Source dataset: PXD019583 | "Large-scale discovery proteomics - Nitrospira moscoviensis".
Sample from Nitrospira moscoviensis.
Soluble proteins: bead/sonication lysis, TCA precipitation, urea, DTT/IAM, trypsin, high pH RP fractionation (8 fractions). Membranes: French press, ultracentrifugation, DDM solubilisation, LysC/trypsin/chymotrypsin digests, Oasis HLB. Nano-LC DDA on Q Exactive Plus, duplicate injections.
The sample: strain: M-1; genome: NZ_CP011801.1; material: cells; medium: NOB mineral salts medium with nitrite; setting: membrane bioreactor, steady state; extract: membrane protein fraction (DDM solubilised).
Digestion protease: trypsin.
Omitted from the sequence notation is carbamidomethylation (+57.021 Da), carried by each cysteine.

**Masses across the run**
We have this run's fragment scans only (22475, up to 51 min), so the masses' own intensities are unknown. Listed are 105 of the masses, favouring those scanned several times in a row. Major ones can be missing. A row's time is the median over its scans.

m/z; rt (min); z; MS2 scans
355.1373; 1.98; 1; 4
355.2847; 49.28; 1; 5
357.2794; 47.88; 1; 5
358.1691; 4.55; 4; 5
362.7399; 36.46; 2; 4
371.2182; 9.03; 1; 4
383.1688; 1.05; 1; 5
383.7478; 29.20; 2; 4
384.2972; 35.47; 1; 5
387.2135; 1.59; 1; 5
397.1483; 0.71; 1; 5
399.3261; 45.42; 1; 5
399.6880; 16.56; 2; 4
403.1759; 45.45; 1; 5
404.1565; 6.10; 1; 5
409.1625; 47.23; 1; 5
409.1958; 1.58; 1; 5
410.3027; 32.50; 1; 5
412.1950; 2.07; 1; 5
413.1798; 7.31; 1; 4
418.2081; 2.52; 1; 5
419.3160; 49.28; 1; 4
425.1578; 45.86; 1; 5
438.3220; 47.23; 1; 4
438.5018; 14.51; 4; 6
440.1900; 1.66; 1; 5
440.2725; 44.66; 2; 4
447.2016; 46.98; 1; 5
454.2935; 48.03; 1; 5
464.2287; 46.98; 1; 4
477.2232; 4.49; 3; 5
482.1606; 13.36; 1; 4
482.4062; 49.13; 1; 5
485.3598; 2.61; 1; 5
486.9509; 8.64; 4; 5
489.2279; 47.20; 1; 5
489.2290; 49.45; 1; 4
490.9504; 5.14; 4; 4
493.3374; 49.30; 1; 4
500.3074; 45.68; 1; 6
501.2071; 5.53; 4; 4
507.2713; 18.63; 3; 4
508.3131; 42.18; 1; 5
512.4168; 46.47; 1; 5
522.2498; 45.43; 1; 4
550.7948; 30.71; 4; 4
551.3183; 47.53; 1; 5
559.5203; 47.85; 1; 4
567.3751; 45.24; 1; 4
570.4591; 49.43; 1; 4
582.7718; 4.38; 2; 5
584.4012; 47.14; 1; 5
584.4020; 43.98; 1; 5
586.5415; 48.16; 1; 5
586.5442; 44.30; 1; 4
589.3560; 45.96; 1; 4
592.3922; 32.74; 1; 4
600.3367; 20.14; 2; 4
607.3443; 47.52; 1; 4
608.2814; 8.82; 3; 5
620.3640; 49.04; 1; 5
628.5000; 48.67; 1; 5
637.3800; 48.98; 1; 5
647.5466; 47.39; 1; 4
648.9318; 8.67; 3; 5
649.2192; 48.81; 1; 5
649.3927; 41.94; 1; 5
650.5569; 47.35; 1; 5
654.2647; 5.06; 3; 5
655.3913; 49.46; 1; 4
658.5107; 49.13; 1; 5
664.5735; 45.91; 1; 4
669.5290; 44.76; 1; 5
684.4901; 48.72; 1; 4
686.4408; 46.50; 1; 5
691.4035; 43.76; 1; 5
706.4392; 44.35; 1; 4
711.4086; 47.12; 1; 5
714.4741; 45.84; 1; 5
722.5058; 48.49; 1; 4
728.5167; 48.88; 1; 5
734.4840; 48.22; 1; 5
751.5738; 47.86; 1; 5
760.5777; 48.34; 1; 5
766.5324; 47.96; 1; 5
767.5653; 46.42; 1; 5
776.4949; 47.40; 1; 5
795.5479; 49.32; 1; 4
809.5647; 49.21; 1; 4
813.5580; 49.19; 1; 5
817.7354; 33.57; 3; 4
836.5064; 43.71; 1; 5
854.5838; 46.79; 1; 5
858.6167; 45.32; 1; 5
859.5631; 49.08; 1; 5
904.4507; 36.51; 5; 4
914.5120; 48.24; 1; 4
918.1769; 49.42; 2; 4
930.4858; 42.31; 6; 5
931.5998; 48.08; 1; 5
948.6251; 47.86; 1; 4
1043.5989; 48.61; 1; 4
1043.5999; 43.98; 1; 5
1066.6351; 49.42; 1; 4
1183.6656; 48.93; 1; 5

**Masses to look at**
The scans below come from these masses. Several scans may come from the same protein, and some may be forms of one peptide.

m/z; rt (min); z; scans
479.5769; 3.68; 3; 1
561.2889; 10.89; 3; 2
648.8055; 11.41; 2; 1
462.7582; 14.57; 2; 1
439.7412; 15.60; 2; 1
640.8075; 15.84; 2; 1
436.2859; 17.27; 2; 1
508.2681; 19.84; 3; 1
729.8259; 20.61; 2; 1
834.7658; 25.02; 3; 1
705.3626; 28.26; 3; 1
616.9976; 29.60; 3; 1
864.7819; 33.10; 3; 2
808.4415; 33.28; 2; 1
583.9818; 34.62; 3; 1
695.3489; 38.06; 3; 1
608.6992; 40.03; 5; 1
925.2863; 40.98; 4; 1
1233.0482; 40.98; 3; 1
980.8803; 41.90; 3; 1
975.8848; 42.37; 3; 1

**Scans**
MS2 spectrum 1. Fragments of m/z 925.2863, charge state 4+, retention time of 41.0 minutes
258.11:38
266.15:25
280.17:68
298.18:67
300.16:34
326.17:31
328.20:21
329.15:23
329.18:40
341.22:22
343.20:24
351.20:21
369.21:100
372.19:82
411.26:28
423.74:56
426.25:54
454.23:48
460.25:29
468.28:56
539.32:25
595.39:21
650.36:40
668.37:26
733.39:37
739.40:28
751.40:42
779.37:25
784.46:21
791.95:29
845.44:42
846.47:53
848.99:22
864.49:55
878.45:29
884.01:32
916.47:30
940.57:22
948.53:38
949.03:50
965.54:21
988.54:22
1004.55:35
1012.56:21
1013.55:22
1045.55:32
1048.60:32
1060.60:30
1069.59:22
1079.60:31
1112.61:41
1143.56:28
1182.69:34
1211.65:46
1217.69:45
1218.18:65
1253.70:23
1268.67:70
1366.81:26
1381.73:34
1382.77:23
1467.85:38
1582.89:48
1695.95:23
Peak assignments:
- 784.46: y7+
- 940.57: y8+
- 1182.69: y10+
- 1366.81: y12+
- 1467.85: y13+
- 1582.89: y14+
- 791.95: y14++
- 1695.95: y15+
- 884.01: y16++
- 948.53: y17++
- 1012.56: y18++
- 1112.61: y20++
- 1217.69: y22++
- 668.37: b6+
- 864.49: b8+
- 965.54: b9+
- 328.20: y3-H2O+
- 329.18: y3-NH3+
- 650.36: b6-H2O+
- 846.47: b8-H2O+
- 1060.60: b10-H2O+
- 280.17: int. PVT-H2O
- 298.18: int. PVT
- 300.16: int. AID
- 326.17: int. PID
- 329.15: int. QEA
- 341.22: int. IVQ
- 369.21: int. APIS
- 411.26: int. PVTL
- 454.23: int. PIDQ
- 539.32: int. PISLQ
- 595.39: int. PVTLLA
- 949.03: y17++ 13C
Best match: LTPIDQPVTLLAPISLQEAIDTAIELRPEIVQAK via the M+2 peak
Confidence in the match: 90%
From: Putative Outer membrane efflux protein (NITMOv2_3577, A0A0K2GGL0)

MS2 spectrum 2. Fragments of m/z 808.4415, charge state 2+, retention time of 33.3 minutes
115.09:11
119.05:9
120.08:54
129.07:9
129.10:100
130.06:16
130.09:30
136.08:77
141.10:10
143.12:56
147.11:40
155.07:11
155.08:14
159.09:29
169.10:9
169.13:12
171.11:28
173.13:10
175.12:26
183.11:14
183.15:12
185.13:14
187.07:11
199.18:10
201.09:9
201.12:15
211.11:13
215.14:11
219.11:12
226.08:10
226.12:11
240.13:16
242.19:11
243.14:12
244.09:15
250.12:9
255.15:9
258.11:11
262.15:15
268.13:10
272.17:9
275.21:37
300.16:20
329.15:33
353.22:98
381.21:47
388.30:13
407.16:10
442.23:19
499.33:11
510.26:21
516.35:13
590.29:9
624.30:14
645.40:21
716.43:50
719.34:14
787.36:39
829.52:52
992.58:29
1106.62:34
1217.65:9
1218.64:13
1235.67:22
Peak assignments:
- 147.11: y1+
- 275.21: y2+
- 388.30: y3+
- 516.35: y4+
- 645.40: y5+
- 716.43: y6+
- 829.52: y7+
- 992.58: y8+
- 1106.62: y9+
- 1235.67: y10+
- 211.11: b2+
- 268.13: b3+
- 381.21: b4+
- 510.26: b5+
- 624.30: b6+
- 787.36: b7+
- 129.10: y1-H2O+
- 130.09: y1-NH3+
- 499.33: y4-NH3+
- 1217.65: y10-H2O+
- 1218.64: y10-NH3+
- 250.12: b3-H2O+
- 183.11: a2+
- 240.13: a3+
- 353.22: a4+
- 143.12: int. GL-CO
- 171.11: int. GL
- 185.13: int. LA
- 201.09: int. AE
- 215.14: int. LE-CO
- 226.08: int. EN-H2O
- 242.19: int. IK
- 243.14: int. LE
- 244.09: int. EN
- 258.11: int. EQ
- 300.16: int. GLE
- 329.15: int. AEQ
- 407.16: int. ENY
- 442.23: int. LAEQ
- 136.08: immonium Y
Best match: (pyro)-QVGLENYLAEQIKK
Confidence in the match: 99%
From: Bacterioferritin (bfrB, A0A0K2G8K8)

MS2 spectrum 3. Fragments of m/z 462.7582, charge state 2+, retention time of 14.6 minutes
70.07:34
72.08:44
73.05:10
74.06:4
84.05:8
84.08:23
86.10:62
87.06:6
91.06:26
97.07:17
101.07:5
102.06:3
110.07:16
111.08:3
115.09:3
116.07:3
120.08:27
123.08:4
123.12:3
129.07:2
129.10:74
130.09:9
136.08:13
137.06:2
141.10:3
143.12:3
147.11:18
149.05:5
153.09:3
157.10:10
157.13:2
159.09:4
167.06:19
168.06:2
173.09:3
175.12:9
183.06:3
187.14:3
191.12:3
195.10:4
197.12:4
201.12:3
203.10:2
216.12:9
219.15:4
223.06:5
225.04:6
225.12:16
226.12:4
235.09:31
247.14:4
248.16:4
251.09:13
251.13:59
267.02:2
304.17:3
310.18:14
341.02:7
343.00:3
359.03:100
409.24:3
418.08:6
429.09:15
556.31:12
Peak assignments: -
Best match: none found

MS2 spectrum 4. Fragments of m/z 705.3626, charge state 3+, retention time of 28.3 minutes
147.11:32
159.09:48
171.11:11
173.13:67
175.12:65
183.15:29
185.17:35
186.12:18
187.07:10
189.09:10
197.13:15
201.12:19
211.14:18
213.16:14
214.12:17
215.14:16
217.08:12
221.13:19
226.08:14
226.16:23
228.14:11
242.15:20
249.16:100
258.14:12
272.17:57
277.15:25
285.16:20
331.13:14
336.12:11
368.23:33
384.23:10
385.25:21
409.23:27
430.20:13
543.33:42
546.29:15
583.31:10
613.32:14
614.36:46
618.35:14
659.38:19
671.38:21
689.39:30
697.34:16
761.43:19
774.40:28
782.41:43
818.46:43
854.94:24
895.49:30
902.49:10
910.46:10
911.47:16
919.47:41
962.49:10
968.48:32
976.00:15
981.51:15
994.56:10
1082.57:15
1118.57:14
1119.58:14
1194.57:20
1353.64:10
Peak assignments:
- 175.12: y1+
- 385.25: y3+
- 543.33: y5+
- 614.36: y6+
- 761.43: y7+
- 818.46: y8+
- 981.51: y9+
- 1082.57: y10+
- 854.94: y15++
- 919.47: y16++
- 976.00: y17++
- 277.15: b2+
- 1353.64: b11+
- 368.23: y3-NH3+
- 910.46: y16-H2O++
- 249.16: a2+
Best match: YLENQLRDTYGFAGTPLR
Confidence in the match: 99%
From: GTPase Der (der, A0A0K2GJ36)

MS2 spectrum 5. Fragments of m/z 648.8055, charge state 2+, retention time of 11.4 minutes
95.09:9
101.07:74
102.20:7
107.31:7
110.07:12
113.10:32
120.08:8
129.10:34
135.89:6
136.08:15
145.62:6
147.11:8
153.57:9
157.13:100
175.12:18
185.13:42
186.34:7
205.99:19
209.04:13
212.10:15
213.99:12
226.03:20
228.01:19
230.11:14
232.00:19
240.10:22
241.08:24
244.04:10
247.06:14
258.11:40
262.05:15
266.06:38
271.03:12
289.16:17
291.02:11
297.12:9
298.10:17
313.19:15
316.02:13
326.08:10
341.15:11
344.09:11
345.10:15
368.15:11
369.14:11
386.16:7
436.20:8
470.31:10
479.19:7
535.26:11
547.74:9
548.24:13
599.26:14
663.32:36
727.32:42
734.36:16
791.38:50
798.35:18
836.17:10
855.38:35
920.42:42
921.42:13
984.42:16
Peak assignments:
- 175.12: y1+
- 289.16: y2+
- 436.20: y3+
- 599.26: y4+
- 727.32: y6+
- 798.35: y7+
- 855.38: y8+
- 984.42: y9+
- 185.13: b2+
- 313.19: b3+
- 663.32: y6-CH4SO+
- 734.36: y7-CH4SO+
- 791.38: y8-CH4SO+
- 920.42: y9-CH4SO+
- 547.74: y10-H2O++
- 548.24: y10-NH3++
- 157.13: a2+
- 240.10: int. EGA-H2O
- 258.11: int. EGA
- 101.07: immonium Q
- 136.08: immonium Y
Best match: AIQEGAGAYM(ox)NR
Confidence in the match: 99%
From: K(+)-insensitive pyrophosphate-energized proton pump (hppA, A0A0K2GGC2)

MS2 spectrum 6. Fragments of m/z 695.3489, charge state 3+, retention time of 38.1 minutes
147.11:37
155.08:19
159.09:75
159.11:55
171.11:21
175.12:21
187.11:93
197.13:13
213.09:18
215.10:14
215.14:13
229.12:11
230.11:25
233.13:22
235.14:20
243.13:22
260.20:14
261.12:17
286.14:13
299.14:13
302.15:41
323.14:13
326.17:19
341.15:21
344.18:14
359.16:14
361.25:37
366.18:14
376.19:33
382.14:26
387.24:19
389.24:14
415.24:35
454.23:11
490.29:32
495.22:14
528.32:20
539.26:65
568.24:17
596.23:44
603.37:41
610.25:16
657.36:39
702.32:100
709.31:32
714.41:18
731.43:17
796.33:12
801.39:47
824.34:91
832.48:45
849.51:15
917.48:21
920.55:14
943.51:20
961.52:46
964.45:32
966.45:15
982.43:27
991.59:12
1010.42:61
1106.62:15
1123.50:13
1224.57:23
Peak assignments:
- 147.11: y1+
- 260.20: y2+
- 361.25: y3+
- 490.29: y4+
- 603.37: y5+
- 731.43: y6+
- 832.48: y7+
- 961.52: y8+
- 215.10: b2+
- 596.23: b5+
- 709.31: b6+
- 824.34: b7+
- 1010.42: b8+
- 1123.50: b9+
- 714.41: y6-NH3+
- 943.51: y8-H2O+
- 187.11: a2+
- 568.24: a5+
- 982.43: a8+
- 197.13: int. TI-H2O
- 215.14: int. TI
- 229.12: int. ID
- 230.11: int. TQ
- 243.13: int. IE
- 326.17: int. IET-H2O
- 344.18: int. IET
- 366.18: int. HID
- 382.14: int. DEH
- 495.22: int. DEHI
- 159.09: immonium W
Best match: DVDEHIDWIETQLETIK
Confidence in the match: 99%
From: Bacterioferritin (bfrB, A0A0K2G8K8)

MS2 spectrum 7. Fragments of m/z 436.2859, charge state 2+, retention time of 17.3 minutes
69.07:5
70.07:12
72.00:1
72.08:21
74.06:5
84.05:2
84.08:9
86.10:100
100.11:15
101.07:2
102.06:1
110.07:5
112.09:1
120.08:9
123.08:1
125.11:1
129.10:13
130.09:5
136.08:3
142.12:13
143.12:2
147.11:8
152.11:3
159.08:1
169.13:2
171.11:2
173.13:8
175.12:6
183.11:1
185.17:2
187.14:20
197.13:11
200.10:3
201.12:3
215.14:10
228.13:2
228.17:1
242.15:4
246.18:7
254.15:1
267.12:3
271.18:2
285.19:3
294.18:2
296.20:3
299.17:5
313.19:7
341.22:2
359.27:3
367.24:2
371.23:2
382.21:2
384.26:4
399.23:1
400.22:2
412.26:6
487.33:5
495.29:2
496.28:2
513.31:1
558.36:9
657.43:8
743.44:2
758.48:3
Peak assignments:
- 147.11: y1+
- 246.18: y2+
- 359.27: y3+
- 487.33: y5+
- 558.36: y6+
- 657.43: y7+
- 758.48: y8+
- 215.14: b2+
- 513.31: b6+
- 129.10: y1-H2O+
- 130.09: y1-NH3+
- 228.17: y2-H2O+
- 371.23: y8-NH3++
- 197.13: b2-H2O+
- 296.20: b3-H2O+
- 367.24: b4-H2O+
- 495.29: b6-H2O+
- 187.14: a2+
- 143.12: int. VA-CO
- 171.11: int. VA
- 173.13: int. TV-CO
- 183.11: int. TV-H2O
- 200.10: int. AGA
- 201.12: int. TV
- 228.13: int. VAG
- 242.15: int. GAL
- 299.17: int. VAGA
- 313.19: int. AGAL
- 341.22: int. GALV
- 72.08: immonium V
- 74.06: immonium T
- 84.08: immonium K-NH3
- 86.10: immonium L/I
Best match: ITVAGALVK
Confidence in the match: 99%
From: Small ribosomal subunit protein uS4 (rpsD, A0A0K2G9P3)

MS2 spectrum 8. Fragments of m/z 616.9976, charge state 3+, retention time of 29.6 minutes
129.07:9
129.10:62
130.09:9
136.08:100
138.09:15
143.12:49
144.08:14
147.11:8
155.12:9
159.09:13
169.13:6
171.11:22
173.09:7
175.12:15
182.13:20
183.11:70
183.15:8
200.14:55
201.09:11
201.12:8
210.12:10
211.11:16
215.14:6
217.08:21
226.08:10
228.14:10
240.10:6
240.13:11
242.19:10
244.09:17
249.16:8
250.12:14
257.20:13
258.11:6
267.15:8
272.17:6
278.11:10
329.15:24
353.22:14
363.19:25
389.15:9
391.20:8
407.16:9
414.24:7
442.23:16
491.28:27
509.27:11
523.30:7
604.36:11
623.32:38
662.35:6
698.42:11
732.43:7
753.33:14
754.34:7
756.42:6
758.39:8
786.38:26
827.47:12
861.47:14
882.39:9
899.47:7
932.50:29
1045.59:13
Peak assignments:
- 363.19: y3+
- 491.28: y4+
- 604.36: y5+
- 732.43: y6+
- 861.47: y7+
- 932.50: y8+
- 1045.59: y9+
- 523.30: y9++
- 228.14: b2+
- 217.08: y2-H2O+
- 173.09: y3-H2O++
- 210.12: b2-H2O+
- 211.11: b2-NH3+
- 267.15: b3-H2O+
- 509.27: b5-H2O+
- 623.32: b6-H2O+
- 786.38: b7-H2O+
- 899.47: b8-H2O+
- 200.14: a2+
- 143.12: int. GL-CO
- 171.11: int. GL
- 201.09: int. AE
- 226.08: int. EN-H2O
- 240.10: int. EQ-H2O
- 242.19: int. IK
- 244.09: int. EN
- 250.12: int. NY-CO
- 257.20: int. KK
- 258.11: int. EQ
- 278.11: int. NY
- 329.15: int. AEQ
- 389.15: int. ENY-H2O
- 391.20: int. NYL
- 407.16: int. ENY
- 442.23: int. LAEQ
- 136.08: immonium Y
Best match: QVGLENYLAEQIKKES
Confidence in the match: 99%
From: Bacterioferritin (bfrB, A0A0K2G8K8)

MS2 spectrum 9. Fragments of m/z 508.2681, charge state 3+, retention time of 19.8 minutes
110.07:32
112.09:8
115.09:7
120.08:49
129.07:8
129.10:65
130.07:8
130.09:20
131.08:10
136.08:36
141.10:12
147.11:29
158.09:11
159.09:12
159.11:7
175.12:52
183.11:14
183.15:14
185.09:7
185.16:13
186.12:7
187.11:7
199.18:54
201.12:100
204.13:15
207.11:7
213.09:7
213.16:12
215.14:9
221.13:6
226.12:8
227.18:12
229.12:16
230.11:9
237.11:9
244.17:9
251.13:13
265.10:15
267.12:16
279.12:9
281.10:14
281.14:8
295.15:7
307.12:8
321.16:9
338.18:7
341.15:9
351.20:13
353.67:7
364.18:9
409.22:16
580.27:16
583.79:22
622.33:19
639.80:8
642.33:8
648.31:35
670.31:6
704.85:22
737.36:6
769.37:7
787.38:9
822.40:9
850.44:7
Peak assignments:
- 175.12: y1+
- 338.18: y2+
- 409.22: y3+
- 622.33: y5+
- 737.36: y6+
- 850.44: y7+
- 583.79: y9++
- 648.31: y10++
- 704.85: y11++
- 227.18: b2+
- 158.09: y1-NH3+
- 321.16: y2-NH3+
- 639.80: y10-NH3++
- 199.18: a2+
- 112.09: immonium R-NH3
- 136.08: immonium Y
Best match: LLECRLDNVAYR via the M+1 peak
Confidence in the match: 99%
From: Small ribosomal subunit protein uS4 (rpsD, A0A0K2G9P3)

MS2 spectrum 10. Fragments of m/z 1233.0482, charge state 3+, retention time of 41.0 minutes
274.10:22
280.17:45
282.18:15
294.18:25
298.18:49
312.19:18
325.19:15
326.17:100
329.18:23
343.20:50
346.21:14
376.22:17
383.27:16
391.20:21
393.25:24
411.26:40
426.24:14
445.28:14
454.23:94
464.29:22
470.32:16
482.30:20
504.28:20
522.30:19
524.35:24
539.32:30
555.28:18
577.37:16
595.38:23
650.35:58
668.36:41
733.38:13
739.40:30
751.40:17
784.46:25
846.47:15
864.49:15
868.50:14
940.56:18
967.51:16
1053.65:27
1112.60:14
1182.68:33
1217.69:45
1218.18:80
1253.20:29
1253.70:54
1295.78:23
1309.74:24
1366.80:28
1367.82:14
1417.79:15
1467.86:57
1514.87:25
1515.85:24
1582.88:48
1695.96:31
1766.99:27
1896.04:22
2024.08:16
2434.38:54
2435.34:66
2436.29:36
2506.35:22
Peak assignments:
- 346.21: y3+
- 445.28: y4+
- 784.46: y7+
- 940.56: y8+
- 1053.65: y9+
- 1182.68: y10+
- 1295.78: y11+
- 1366.80: y12+
- 1467.86: y13+
- 1582.88: y14+
- 1695.96: y15+
- 1766.99: y16+
- 1896.04: y17+
- 2024.08: y18+
- 1112.60: y20++
- 2434.38: y22+
- 1217.69: y22++
- 1253.20: y23++
- 1309.74: y24++
- 1514.87: y28++
- 312.19: b3+
- 668.36: b6+
- 864.49: b8+
- 329.18: y3-NH3+
- 294.18: b3-H2O+
- 650.35: b6-H2O+
- 846.47: b8-H2O+
- 280.17: int. PVT-H2O
- 282.18: int. LAP
- 298.18: int. PVT
- 325.19: int. QPV
- 326.17: int. PID
- 411.26: int. PVTL
- 454.23: int. PIDQ
- 524.35: int. PVTLL
- 539.32: int. PISLQ
- 595.38: int. PVTLLA
- 1218.18: y22++ 13C
- 1253.70: y23++ 13C
Best match: LTPIDQPVTLLAPISLQEAIDTAIELRPEIVQAK via the M+1 peak
Confidence in the match: 90%
From: Putative Outer membrane efflux protein (NITMOv2_3577, A0A0K2GGL0)

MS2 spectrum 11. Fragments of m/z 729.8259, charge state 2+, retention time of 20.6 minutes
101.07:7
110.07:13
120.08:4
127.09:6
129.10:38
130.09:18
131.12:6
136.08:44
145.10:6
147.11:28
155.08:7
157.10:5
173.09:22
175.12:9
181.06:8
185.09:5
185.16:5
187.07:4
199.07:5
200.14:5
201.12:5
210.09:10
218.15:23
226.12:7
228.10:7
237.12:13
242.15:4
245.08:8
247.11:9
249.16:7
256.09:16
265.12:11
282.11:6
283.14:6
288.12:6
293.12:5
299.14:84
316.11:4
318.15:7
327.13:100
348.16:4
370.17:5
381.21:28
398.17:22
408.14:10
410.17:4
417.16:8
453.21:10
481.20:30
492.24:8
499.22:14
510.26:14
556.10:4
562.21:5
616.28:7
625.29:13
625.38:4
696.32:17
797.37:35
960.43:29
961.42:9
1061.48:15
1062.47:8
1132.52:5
Peak assignments:
- 147.11: y1+
- 218.15: y2+
- 381.21: y3+
- 510.26: y4+
- 625.29: y5+
- 696.32: y6+
- 797.37: y7+
- 960.43: y8+
- 1061.48: y9+
- 1132.52: y10+
- 199.07: b2+
- 256.09: b3+
- 327.13: b4+
- 398.17: b5+
- 499.22: b6+
- 129.10: y1-H2O+
- 130.09: y1-NH3+
- 200.14: y2-H2O+
- 201.12: y2-NH3+
- 492.24: y4-H2O+
- 181.06: b2-H2O+
- 481.20: b6-H2O+
- 228.10: a3+
- 299.14: a4+
- 370.17: a5+
- 145.10: int. AT-CO
- 155.08: int. AT-H2O
- 173.09: int. AT
- 187.07: int. AD
- 237.12: int. TY-CO
- 245.08: int. DE
- 247.11: int. TY-H2O
- 265.12: int. TY
- 288.12: int. TAD
- 293.12: int. EY
- 316.11: int. ADE
- 408.14: int. DEY
- 417.16: int. TADE
- 101.07: immonium Q
- 136.08: immonium Y
Best match: (pyro)-QSGAATYTADEYAK
Confidence in the match: 99%
From: DUF4398 domain-containing protein (NITMOv2_0279, A0A0K2G6Y9)

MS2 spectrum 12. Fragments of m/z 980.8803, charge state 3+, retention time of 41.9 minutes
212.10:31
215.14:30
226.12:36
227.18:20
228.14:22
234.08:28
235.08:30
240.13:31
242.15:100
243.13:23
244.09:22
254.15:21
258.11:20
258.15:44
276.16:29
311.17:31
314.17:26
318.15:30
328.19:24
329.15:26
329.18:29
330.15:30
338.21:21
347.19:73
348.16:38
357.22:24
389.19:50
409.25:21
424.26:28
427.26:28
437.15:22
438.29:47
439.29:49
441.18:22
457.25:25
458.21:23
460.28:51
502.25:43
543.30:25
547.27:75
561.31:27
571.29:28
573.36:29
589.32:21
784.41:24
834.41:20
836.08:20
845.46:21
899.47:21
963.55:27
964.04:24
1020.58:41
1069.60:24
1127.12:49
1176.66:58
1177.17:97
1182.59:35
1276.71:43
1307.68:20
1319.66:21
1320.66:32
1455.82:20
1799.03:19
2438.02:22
Peak assignments:
- 276.16: y2+
- 347.19: y3+
- 460.28: y4+
- 573.36: y5+
- 963.55: y18++
- 1069.60: y20++
- 1127.12: y21++
- 1176.66: y22++
- 1276.71: y24++
- 242.15: b3+
- 389.19: b4+
- 258.15: y2-H2O+
- 329.18: y3-H2O+
- 458.21: b5-H2O+
- 571.29: b6-H2O+
- 314.17: int. VDV
- 318.15: int. GIM(ox)
- 328.19: int. IVD
- 329.15: int. QAE
- 330.15: int. IM(ox)S-H2O
- 348.16: int. IM(ox)S
- 427.26: int. IVDV
- 1177.17: y22++ 13C
Best match: AGIM(ox)SIVDVLQAEAAVASRVEQILLAEK
Confidence in the match: 90%
From: Putative Outer membrane efflux protein (NITMOv2_3577, A0A0K2GGL0)

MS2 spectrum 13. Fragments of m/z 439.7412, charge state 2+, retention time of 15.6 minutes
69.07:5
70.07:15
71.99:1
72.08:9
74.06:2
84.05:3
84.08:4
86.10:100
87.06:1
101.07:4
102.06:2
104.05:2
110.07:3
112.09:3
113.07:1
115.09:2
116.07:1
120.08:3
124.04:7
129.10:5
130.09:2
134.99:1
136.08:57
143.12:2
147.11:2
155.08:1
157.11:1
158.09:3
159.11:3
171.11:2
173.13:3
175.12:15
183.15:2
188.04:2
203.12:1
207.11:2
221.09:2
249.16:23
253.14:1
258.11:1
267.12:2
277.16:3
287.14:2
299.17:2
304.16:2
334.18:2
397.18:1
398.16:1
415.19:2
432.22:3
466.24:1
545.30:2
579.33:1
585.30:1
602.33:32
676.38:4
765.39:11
Peak assignments:
- 175.12: y1+
- 304.16: y2+
- 432.22: y3+
- 545.30: y4+
- 602.33: y5+
- 765.39: y6+
- 277.16: b2+
- 334.18: b3+
- 157.11: y1-H2O+
- 158.09: y1-NH3+
- 287.14: y2-NH3+
- 415.19: y3-NH3+
- 585.30: y5-NH3+
- 249.16: a2+
- 143.12: int. GL-CO
- 171.11: int. GL
- 221.09: int. YG
- 258.11: int. QE
- 299.17: int. GLQ
- 84.05: immonium E-H2O
- 86.10: immonium L/I
- 101.07: immonium Q
- 102.06: immonium E
- 112.09: immonium R-NH3
- 136.08: immonium Y
Best match: IYGLQER
Confidence in the match: 99%
From: Small ribosomal subunit protein uS4 (rpsD, A0A0K2G9P3)

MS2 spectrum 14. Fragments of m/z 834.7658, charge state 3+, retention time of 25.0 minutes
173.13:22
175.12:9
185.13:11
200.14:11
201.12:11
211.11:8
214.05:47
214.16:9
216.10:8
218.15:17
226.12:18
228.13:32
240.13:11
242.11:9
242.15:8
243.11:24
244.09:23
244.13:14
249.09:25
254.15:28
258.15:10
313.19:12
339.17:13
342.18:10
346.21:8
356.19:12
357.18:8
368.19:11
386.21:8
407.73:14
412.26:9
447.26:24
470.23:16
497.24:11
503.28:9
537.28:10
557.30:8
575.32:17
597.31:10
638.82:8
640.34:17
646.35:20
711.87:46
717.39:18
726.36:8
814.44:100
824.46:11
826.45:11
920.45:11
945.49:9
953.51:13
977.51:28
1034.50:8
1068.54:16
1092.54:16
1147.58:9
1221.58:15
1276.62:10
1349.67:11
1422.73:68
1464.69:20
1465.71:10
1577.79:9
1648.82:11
Peak assignments:
- 218.15: y2+
- 346.21: y3+
- 447.26: y4+
- 575.32: y5+
- 646.35: y6+
- 717.39: y7+
- 814.44: y8+
- 407.73: y8++
- 977.51: y9+
- 1092.54: y10+
- 1221.58: y11+
- 1349.67: y12+
- 1464.69: y13+
- 1577.79: y14+
- 1648.82: y15+
- 945.49: y17++
- 386.21: b4+
- 200.14: y2-H2O+
- 201.12: y2-NH3+
- 557.30: y5-H2O+
- 254.15: b3-H2O+
- 368.19: b4-H2O+
- 497.24: b5-NH3+
- 920.45: b17-NH3++
- 240.13: int. PAA
- 313.19: int. QIA
- 342.18: int. NQV
- 356.19: int. LNQ
- 412.26: int. VQIA
- 597.31: int. PAAQTQ
Best match: ASLNQVQIAIDKEDYPAAQTQAK
Confidence in the match: 99%
From: DUF4398 domain-containing protein (NITMOv2_0279, A0A0K2G6Y9)

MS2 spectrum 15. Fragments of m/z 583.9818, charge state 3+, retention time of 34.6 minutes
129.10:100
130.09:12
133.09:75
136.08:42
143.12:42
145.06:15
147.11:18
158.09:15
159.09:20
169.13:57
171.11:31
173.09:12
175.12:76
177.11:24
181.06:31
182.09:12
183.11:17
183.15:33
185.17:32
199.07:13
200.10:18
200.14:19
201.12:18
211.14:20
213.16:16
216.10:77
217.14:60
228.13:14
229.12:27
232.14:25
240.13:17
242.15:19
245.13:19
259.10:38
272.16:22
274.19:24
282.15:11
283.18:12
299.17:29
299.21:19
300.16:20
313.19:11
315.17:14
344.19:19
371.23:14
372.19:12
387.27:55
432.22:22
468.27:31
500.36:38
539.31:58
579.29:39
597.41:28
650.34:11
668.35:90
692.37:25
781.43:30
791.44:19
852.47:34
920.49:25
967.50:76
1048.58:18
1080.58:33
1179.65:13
Peak assignments:
- 175.12: y1+
- 274.19: y2+
- 468.27: y4+
- 539.31: y5+
- 668.35: y6+
- 781.43: y7+
- 852.47: y8+
- 967.50: y9+
- 1080.58: y10+
- 1179.65: y11+
- 145.06: b2+
- 259.10: b3+
- 372.19: b4+
- 158.09: y1-NH3+
- 650.34: y6-H2O+
- 344.19: a4+
- 299.17: int. QAV
- 300.16: int. IDA
- 313.19: int. LQA
Best match: GSNLQAVIDAIEAGHVR
Confidence in the match: 99%
From: Phosphoribosylglycinamide formyltransferase (purN, A0A0K2G999)
Probably co-isolated: SQVTGILKEVLFAEGR (3+, m/z 583.00): b2+ 216.10, y2+ 232.14, b3+ 315.17, y4+ 432.22, y5+ 579.29, y6+ 692.37, y7+ 791.44, y8+ 920.49, y9+ 1048.58

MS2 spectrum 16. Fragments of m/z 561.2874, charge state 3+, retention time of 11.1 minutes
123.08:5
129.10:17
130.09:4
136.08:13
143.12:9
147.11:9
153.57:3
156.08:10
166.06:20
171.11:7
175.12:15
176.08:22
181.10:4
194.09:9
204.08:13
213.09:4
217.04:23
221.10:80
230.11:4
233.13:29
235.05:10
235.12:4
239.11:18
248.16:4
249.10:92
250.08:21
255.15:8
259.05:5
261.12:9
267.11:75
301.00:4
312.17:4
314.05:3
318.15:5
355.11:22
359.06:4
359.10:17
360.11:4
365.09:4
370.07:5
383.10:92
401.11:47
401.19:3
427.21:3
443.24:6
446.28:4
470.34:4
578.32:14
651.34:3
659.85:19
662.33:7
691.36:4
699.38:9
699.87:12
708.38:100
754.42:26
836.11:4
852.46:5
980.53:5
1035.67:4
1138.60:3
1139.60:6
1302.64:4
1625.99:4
Peak assignments:
- 175.12: y1+
- 443.24: y5+
- 754.42: y8+
- 578.32: y12++
- 659.85: y13++
- 708.38: y14++
- 267.11: b2+
- 255.15: y2-NH3+
- 312.17: y3-NH3+
- 980.53: y10-NH3+
- 1138.60: y12-NH3+
- 651.34: y13-NH3++
- 699.38: y14-H2O++
- 249.10: b2-H2O+
- 239.11: a2+
- 143.12: int. IG-CO
- 171.11: int. IG
- 233.13: int. PY-CO
- 235.12: int. HP
- 261.12: int. PY
- 318.15: int. PYG
- 662.33: int. PYGTSR
- 136.08: immonium Y
- 699.87: y14-H2O++ 13C
Best match: EHPYGTSRPTIGGGPR
Confidence in the match: 90%
From: Uncharacterized protein (NITMOv2_1456, A0A0K2GAA6)

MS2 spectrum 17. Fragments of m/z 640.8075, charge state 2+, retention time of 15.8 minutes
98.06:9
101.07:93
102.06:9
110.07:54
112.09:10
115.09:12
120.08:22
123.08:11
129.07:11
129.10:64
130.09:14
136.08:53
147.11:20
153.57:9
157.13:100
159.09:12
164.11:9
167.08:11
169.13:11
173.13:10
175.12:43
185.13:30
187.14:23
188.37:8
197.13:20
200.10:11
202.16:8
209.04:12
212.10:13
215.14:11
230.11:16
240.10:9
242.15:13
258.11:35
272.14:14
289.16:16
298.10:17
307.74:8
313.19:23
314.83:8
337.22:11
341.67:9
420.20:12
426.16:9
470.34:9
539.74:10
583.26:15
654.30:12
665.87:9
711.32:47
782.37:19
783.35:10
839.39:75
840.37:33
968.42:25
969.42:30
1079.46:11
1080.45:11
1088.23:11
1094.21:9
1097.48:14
Compared with scan 5, the neutral mass is about 16.00 Da lighter. Shared peaks include scan 5's b2+, b3+, y1+ and y2+. Shifted by that mass: scan 5's y3+ to 420.20, y4+ to 583.26, y6+ to 711.32, y7+ to 782.37, y8+ to 839.39.
Peak assignments:
- 175.12: y1+
- 289.16: y2+
- 420.20: y3+
- 583.26: y4+
- 654.30: y5+
- 711.32: y6+
- 782.37: y7+
- 839.39: y8+
- 968.42: y9+
- 185.13: b2+
- 313.19: b3+
- 272.14: y2-NH3+
- 1079.46: y10-NH3+
- 539.74: y10-H2O++
- 157.13: a2+
- 200.10: int. AGA
- 240.10: int. EGA-H2O
- 258.11: int. EGA
- 101.07: immonium Q
- 102.06: immonium E
- 112.09: immonium R-NH3
- 136.08: immonium Y
- 969.42: y9+ 13C
Best match: AIQEGAGAYMNR
Confidence in the match: 99%
From: K(+)-insensitive pyrophosphate-energized proton pump (hppA, A0A0K2GGC2)

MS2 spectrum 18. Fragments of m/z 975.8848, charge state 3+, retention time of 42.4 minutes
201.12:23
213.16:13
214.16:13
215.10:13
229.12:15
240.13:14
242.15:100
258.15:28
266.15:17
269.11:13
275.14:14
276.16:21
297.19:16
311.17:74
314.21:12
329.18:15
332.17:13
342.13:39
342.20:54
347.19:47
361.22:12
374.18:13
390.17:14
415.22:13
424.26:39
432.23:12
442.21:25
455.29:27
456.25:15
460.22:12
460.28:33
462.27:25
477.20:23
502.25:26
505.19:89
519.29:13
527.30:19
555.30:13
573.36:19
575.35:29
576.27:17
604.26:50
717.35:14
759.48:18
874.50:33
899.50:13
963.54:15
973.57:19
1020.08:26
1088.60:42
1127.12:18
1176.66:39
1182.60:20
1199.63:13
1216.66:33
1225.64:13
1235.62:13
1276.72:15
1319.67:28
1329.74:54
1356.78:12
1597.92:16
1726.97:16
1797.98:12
Peak assignments:
- 276.16: y2+
- 347.19: y3+
- 460.28: y4+
- 573.36: y5+
- 1356.78: y12+
- 1597.92: y15+
- 1726.97: y16+
- 1797.98: y17+
- 899.50: y17++
- 963.54: y18++
- 1020.08: y19++
- 1127.12: y21++
- 1176.66: y22++
- 1276.72: y24++
- 242.15: b3+
- 460.22: b5+
- 258.15: y2-H2O+
- 329.18: y3-H2O+
- 442.21: b5-H2O+
- 555.30: b6-H2O+
- 214.16: a3+
- 432.23: a5+
- 332.17: int. IMS
- 415.22: int. SIVD
- 456.25: int. DVLQ
Best match: AGIMSIVDVLQAEAAVASRVEQILLAEK via the M+1 peak
Confidence in the match: 99%
From: Putative Outer membrane efflux protein (NITMOv2_3577, A0A0K2GGL0)

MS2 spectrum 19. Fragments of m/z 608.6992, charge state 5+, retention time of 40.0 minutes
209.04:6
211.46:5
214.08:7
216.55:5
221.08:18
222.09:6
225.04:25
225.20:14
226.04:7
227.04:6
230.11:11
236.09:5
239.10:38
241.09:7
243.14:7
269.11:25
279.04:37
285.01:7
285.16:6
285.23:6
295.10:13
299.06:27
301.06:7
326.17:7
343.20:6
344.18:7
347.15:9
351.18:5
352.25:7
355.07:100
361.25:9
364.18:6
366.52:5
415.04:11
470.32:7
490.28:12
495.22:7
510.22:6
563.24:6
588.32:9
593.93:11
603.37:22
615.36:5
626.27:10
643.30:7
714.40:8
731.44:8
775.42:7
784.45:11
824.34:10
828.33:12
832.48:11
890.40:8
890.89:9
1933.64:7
Relative to scan 6, the neutral mass is about 955.43 Da heavier. The peaks in common include scan 6's y3+, y4+, y5+, y6+ and y7+.
Peak assignments:
- 361.25: y3+
- 490.28: y4+
- 603.37: y5+
- 731.44: y6+
- 832.48: y7+
- 269.11: b2+
- 626.27: b5+
- 828.33: b7+
- 890.40: b15++
- 593.93: b15+++
- 714.40: y6-NH3+
- 364.18: b3-H2O+
- 326.17: int. IET-H2O
- 344.18: int. IET
- 495.22: int. DEHI
Best match: HMLEDMAKDVDEHIDWIETQLETIK
Confidence in the match: 90%
From: Bacterioferritin (bfrB, A0A0K2G8K8)

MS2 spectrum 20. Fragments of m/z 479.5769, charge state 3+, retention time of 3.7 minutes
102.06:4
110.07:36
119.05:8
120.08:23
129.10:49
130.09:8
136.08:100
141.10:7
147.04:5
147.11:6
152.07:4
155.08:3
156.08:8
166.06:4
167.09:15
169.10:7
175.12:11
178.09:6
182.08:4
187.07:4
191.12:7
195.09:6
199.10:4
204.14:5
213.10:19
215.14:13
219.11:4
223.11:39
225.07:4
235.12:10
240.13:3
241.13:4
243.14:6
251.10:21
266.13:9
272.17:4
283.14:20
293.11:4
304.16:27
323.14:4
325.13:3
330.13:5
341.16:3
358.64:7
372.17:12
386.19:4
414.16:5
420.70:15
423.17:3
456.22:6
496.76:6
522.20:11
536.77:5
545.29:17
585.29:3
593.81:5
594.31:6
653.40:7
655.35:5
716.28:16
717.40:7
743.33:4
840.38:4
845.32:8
Peak assignments:
- 175.12: y1+
- 272.17: y2+
- 496.76: y9++
- 545.29: y10++
- 593.81: y11++
- 251.10: b2+
- 536.77: y10-NH3++
- 585.29: y11-NH3++
- 223.11: a2+
- 323.14: int. GQH
- 110.07: immonium H
- 136.08: immonium Y
- 594.31: y11++ 13C
Best match: SYPPGQHGQGRPR
Confidence in the match: 90%
From: Small ribosomal subunit protein uS4 (rpsD, A0A0K2G9P3)

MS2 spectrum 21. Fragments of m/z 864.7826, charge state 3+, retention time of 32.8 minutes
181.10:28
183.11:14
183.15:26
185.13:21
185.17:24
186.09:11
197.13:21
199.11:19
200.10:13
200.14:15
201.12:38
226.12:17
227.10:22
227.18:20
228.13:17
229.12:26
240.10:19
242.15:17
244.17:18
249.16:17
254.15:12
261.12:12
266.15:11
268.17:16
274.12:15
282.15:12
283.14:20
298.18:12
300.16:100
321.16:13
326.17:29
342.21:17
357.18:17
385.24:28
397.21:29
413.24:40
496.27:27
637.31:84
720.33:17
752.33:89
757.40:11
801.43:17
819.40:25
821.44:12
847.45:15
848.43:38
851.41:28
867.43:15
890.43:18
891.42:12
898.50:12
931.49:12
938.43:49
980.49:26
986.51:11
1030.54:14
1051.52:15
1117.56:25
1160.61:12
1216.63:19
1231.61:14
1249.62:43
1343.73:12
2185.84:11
Peak assignments:
- 637.31: y5+
- 752.33: y6+
- 851.41: y7+
- 938.43: y8+
- 1051.52: y9+
- 1249.62: y11+
- 185.13: b2+
- 300.16: b3+
- 413.24: b4+
- 1343.73: b12+
- 1231.61: y11-H2O+
- 282.15: b3-H2O+
- 385.24: a4+
- 342.21: int. DIL
- 357.18: int. VEQ
Best match: LADILVEQAKFDPTLSVN(deam)GQYNR
Confidence in the match: 90%
From: Putative Outer membrane efflux protein (NITMOv2_3577, A0A0K2GGL0)

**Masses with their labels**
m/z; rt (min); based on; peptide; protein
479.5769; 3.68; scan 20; SYPPGQHGQGRPR; rpsD
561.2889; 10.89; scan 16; EHPYGTSRPTIGGGPR; Uncharacterized protein (A0A0K2GAA6)
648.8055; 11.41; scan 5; AIQEGAGAYM(ox)NR; hppA
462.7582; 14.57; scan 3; not assigned; -
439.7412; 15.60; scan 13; IYGLQER; rpsD
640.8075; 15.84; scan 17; AIQEGAGAYMNR; hppA
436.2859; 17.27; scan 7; ITVAGALVK; rpsD
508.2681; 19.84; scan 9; LLECRLDNVAYR via the M+1 peak; rpsD
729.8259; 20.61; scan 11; (pyro)-QSGAATYTADEYAK; DUF4398 domain-containing protein (A0A0K2G6Y9)
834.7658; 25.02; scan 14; ASLNQVQIAIDKEDYPAAQTQAK; DUF4398 domain-containing protein (A0A0K2G6Y9)
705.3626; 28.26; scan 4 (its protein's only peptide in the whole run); YLENQLRDTYGFAGTPLR; der (rests on one peptide)
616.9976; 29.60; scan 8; QVGLENYLAEQIKKES; bfrB
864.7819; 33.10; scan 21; LADILVEQAKFDPTLSVN(deam)GQYNR; Putative Outer membrane efflux protein (A0A0K2GGL0)
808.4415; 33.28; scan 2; (pyro)-QVGLENYLAEQIKK; bfrB
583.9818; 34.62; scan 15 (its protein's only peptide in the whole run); GSNLQAVIDAIEAGHVR; purN (rests on one peptide)
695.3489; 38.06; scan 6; DVDEHIDWIETQLETIK; bfrB
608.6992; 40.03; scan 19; HMLEDMAKDVDEHIDWIETQLETIK; bfrB
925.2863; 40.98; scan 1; LTPIDQPVTLLAPISLQEAIDTAIELRPEIVQAK via the M+2 peak; Putative Outer membrane efflux protein (A0A0K2GGL0)
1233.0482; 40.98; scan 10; LTPIDQPVTLLAPISLQEAIDTAIELRPEIVQAK via the M+1 peak; Putative Outer membrane efflux protein (A0A0K2GGL0)
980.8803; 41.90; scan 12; AGIM(ox)SIVDVLQAEAAVASRVEQILLAEK; Putative Outer membrane efflux protein (A0A0K2GGL0)
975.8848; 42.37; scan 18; AGIMSIVDVLQAEAAVASRVEQILLAEK via the M+1 peak; Putative Outer membrane efflux protein (A0A0K2GGL0)

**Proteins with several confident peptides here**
- Scans 1, 10, 12, 18 and 21: 3 peptides of Putative Outer membrane efflux protein (NITMOv2_3577, A0A0K2GGL0). These scans cover residues 72-94, 250-277 and 303-336 of its 520 residues.
- Scans 2, 6, 8 and 19: 4 peptides of Bacterioferritin (bfrB, A0A0K2G8K8). These scans cover residues 118-158 of its 158 residues.
- Scans 7, 9, 13 and 20: 4 peptides of Small ribosomal subunit protein uS4 (rpsD, A0A0K2G9P3). These scans cover residues 37-49, 66-72, 95-106 and 132-140 of its 208 residues.
- Scans 11 and 14: 2 peptides of DUF4398 domain-containing protein (NITMOv2_0279, A0A0K2G6Y9). These scans cover residues 41-54 and 153-175 of its 206 residues.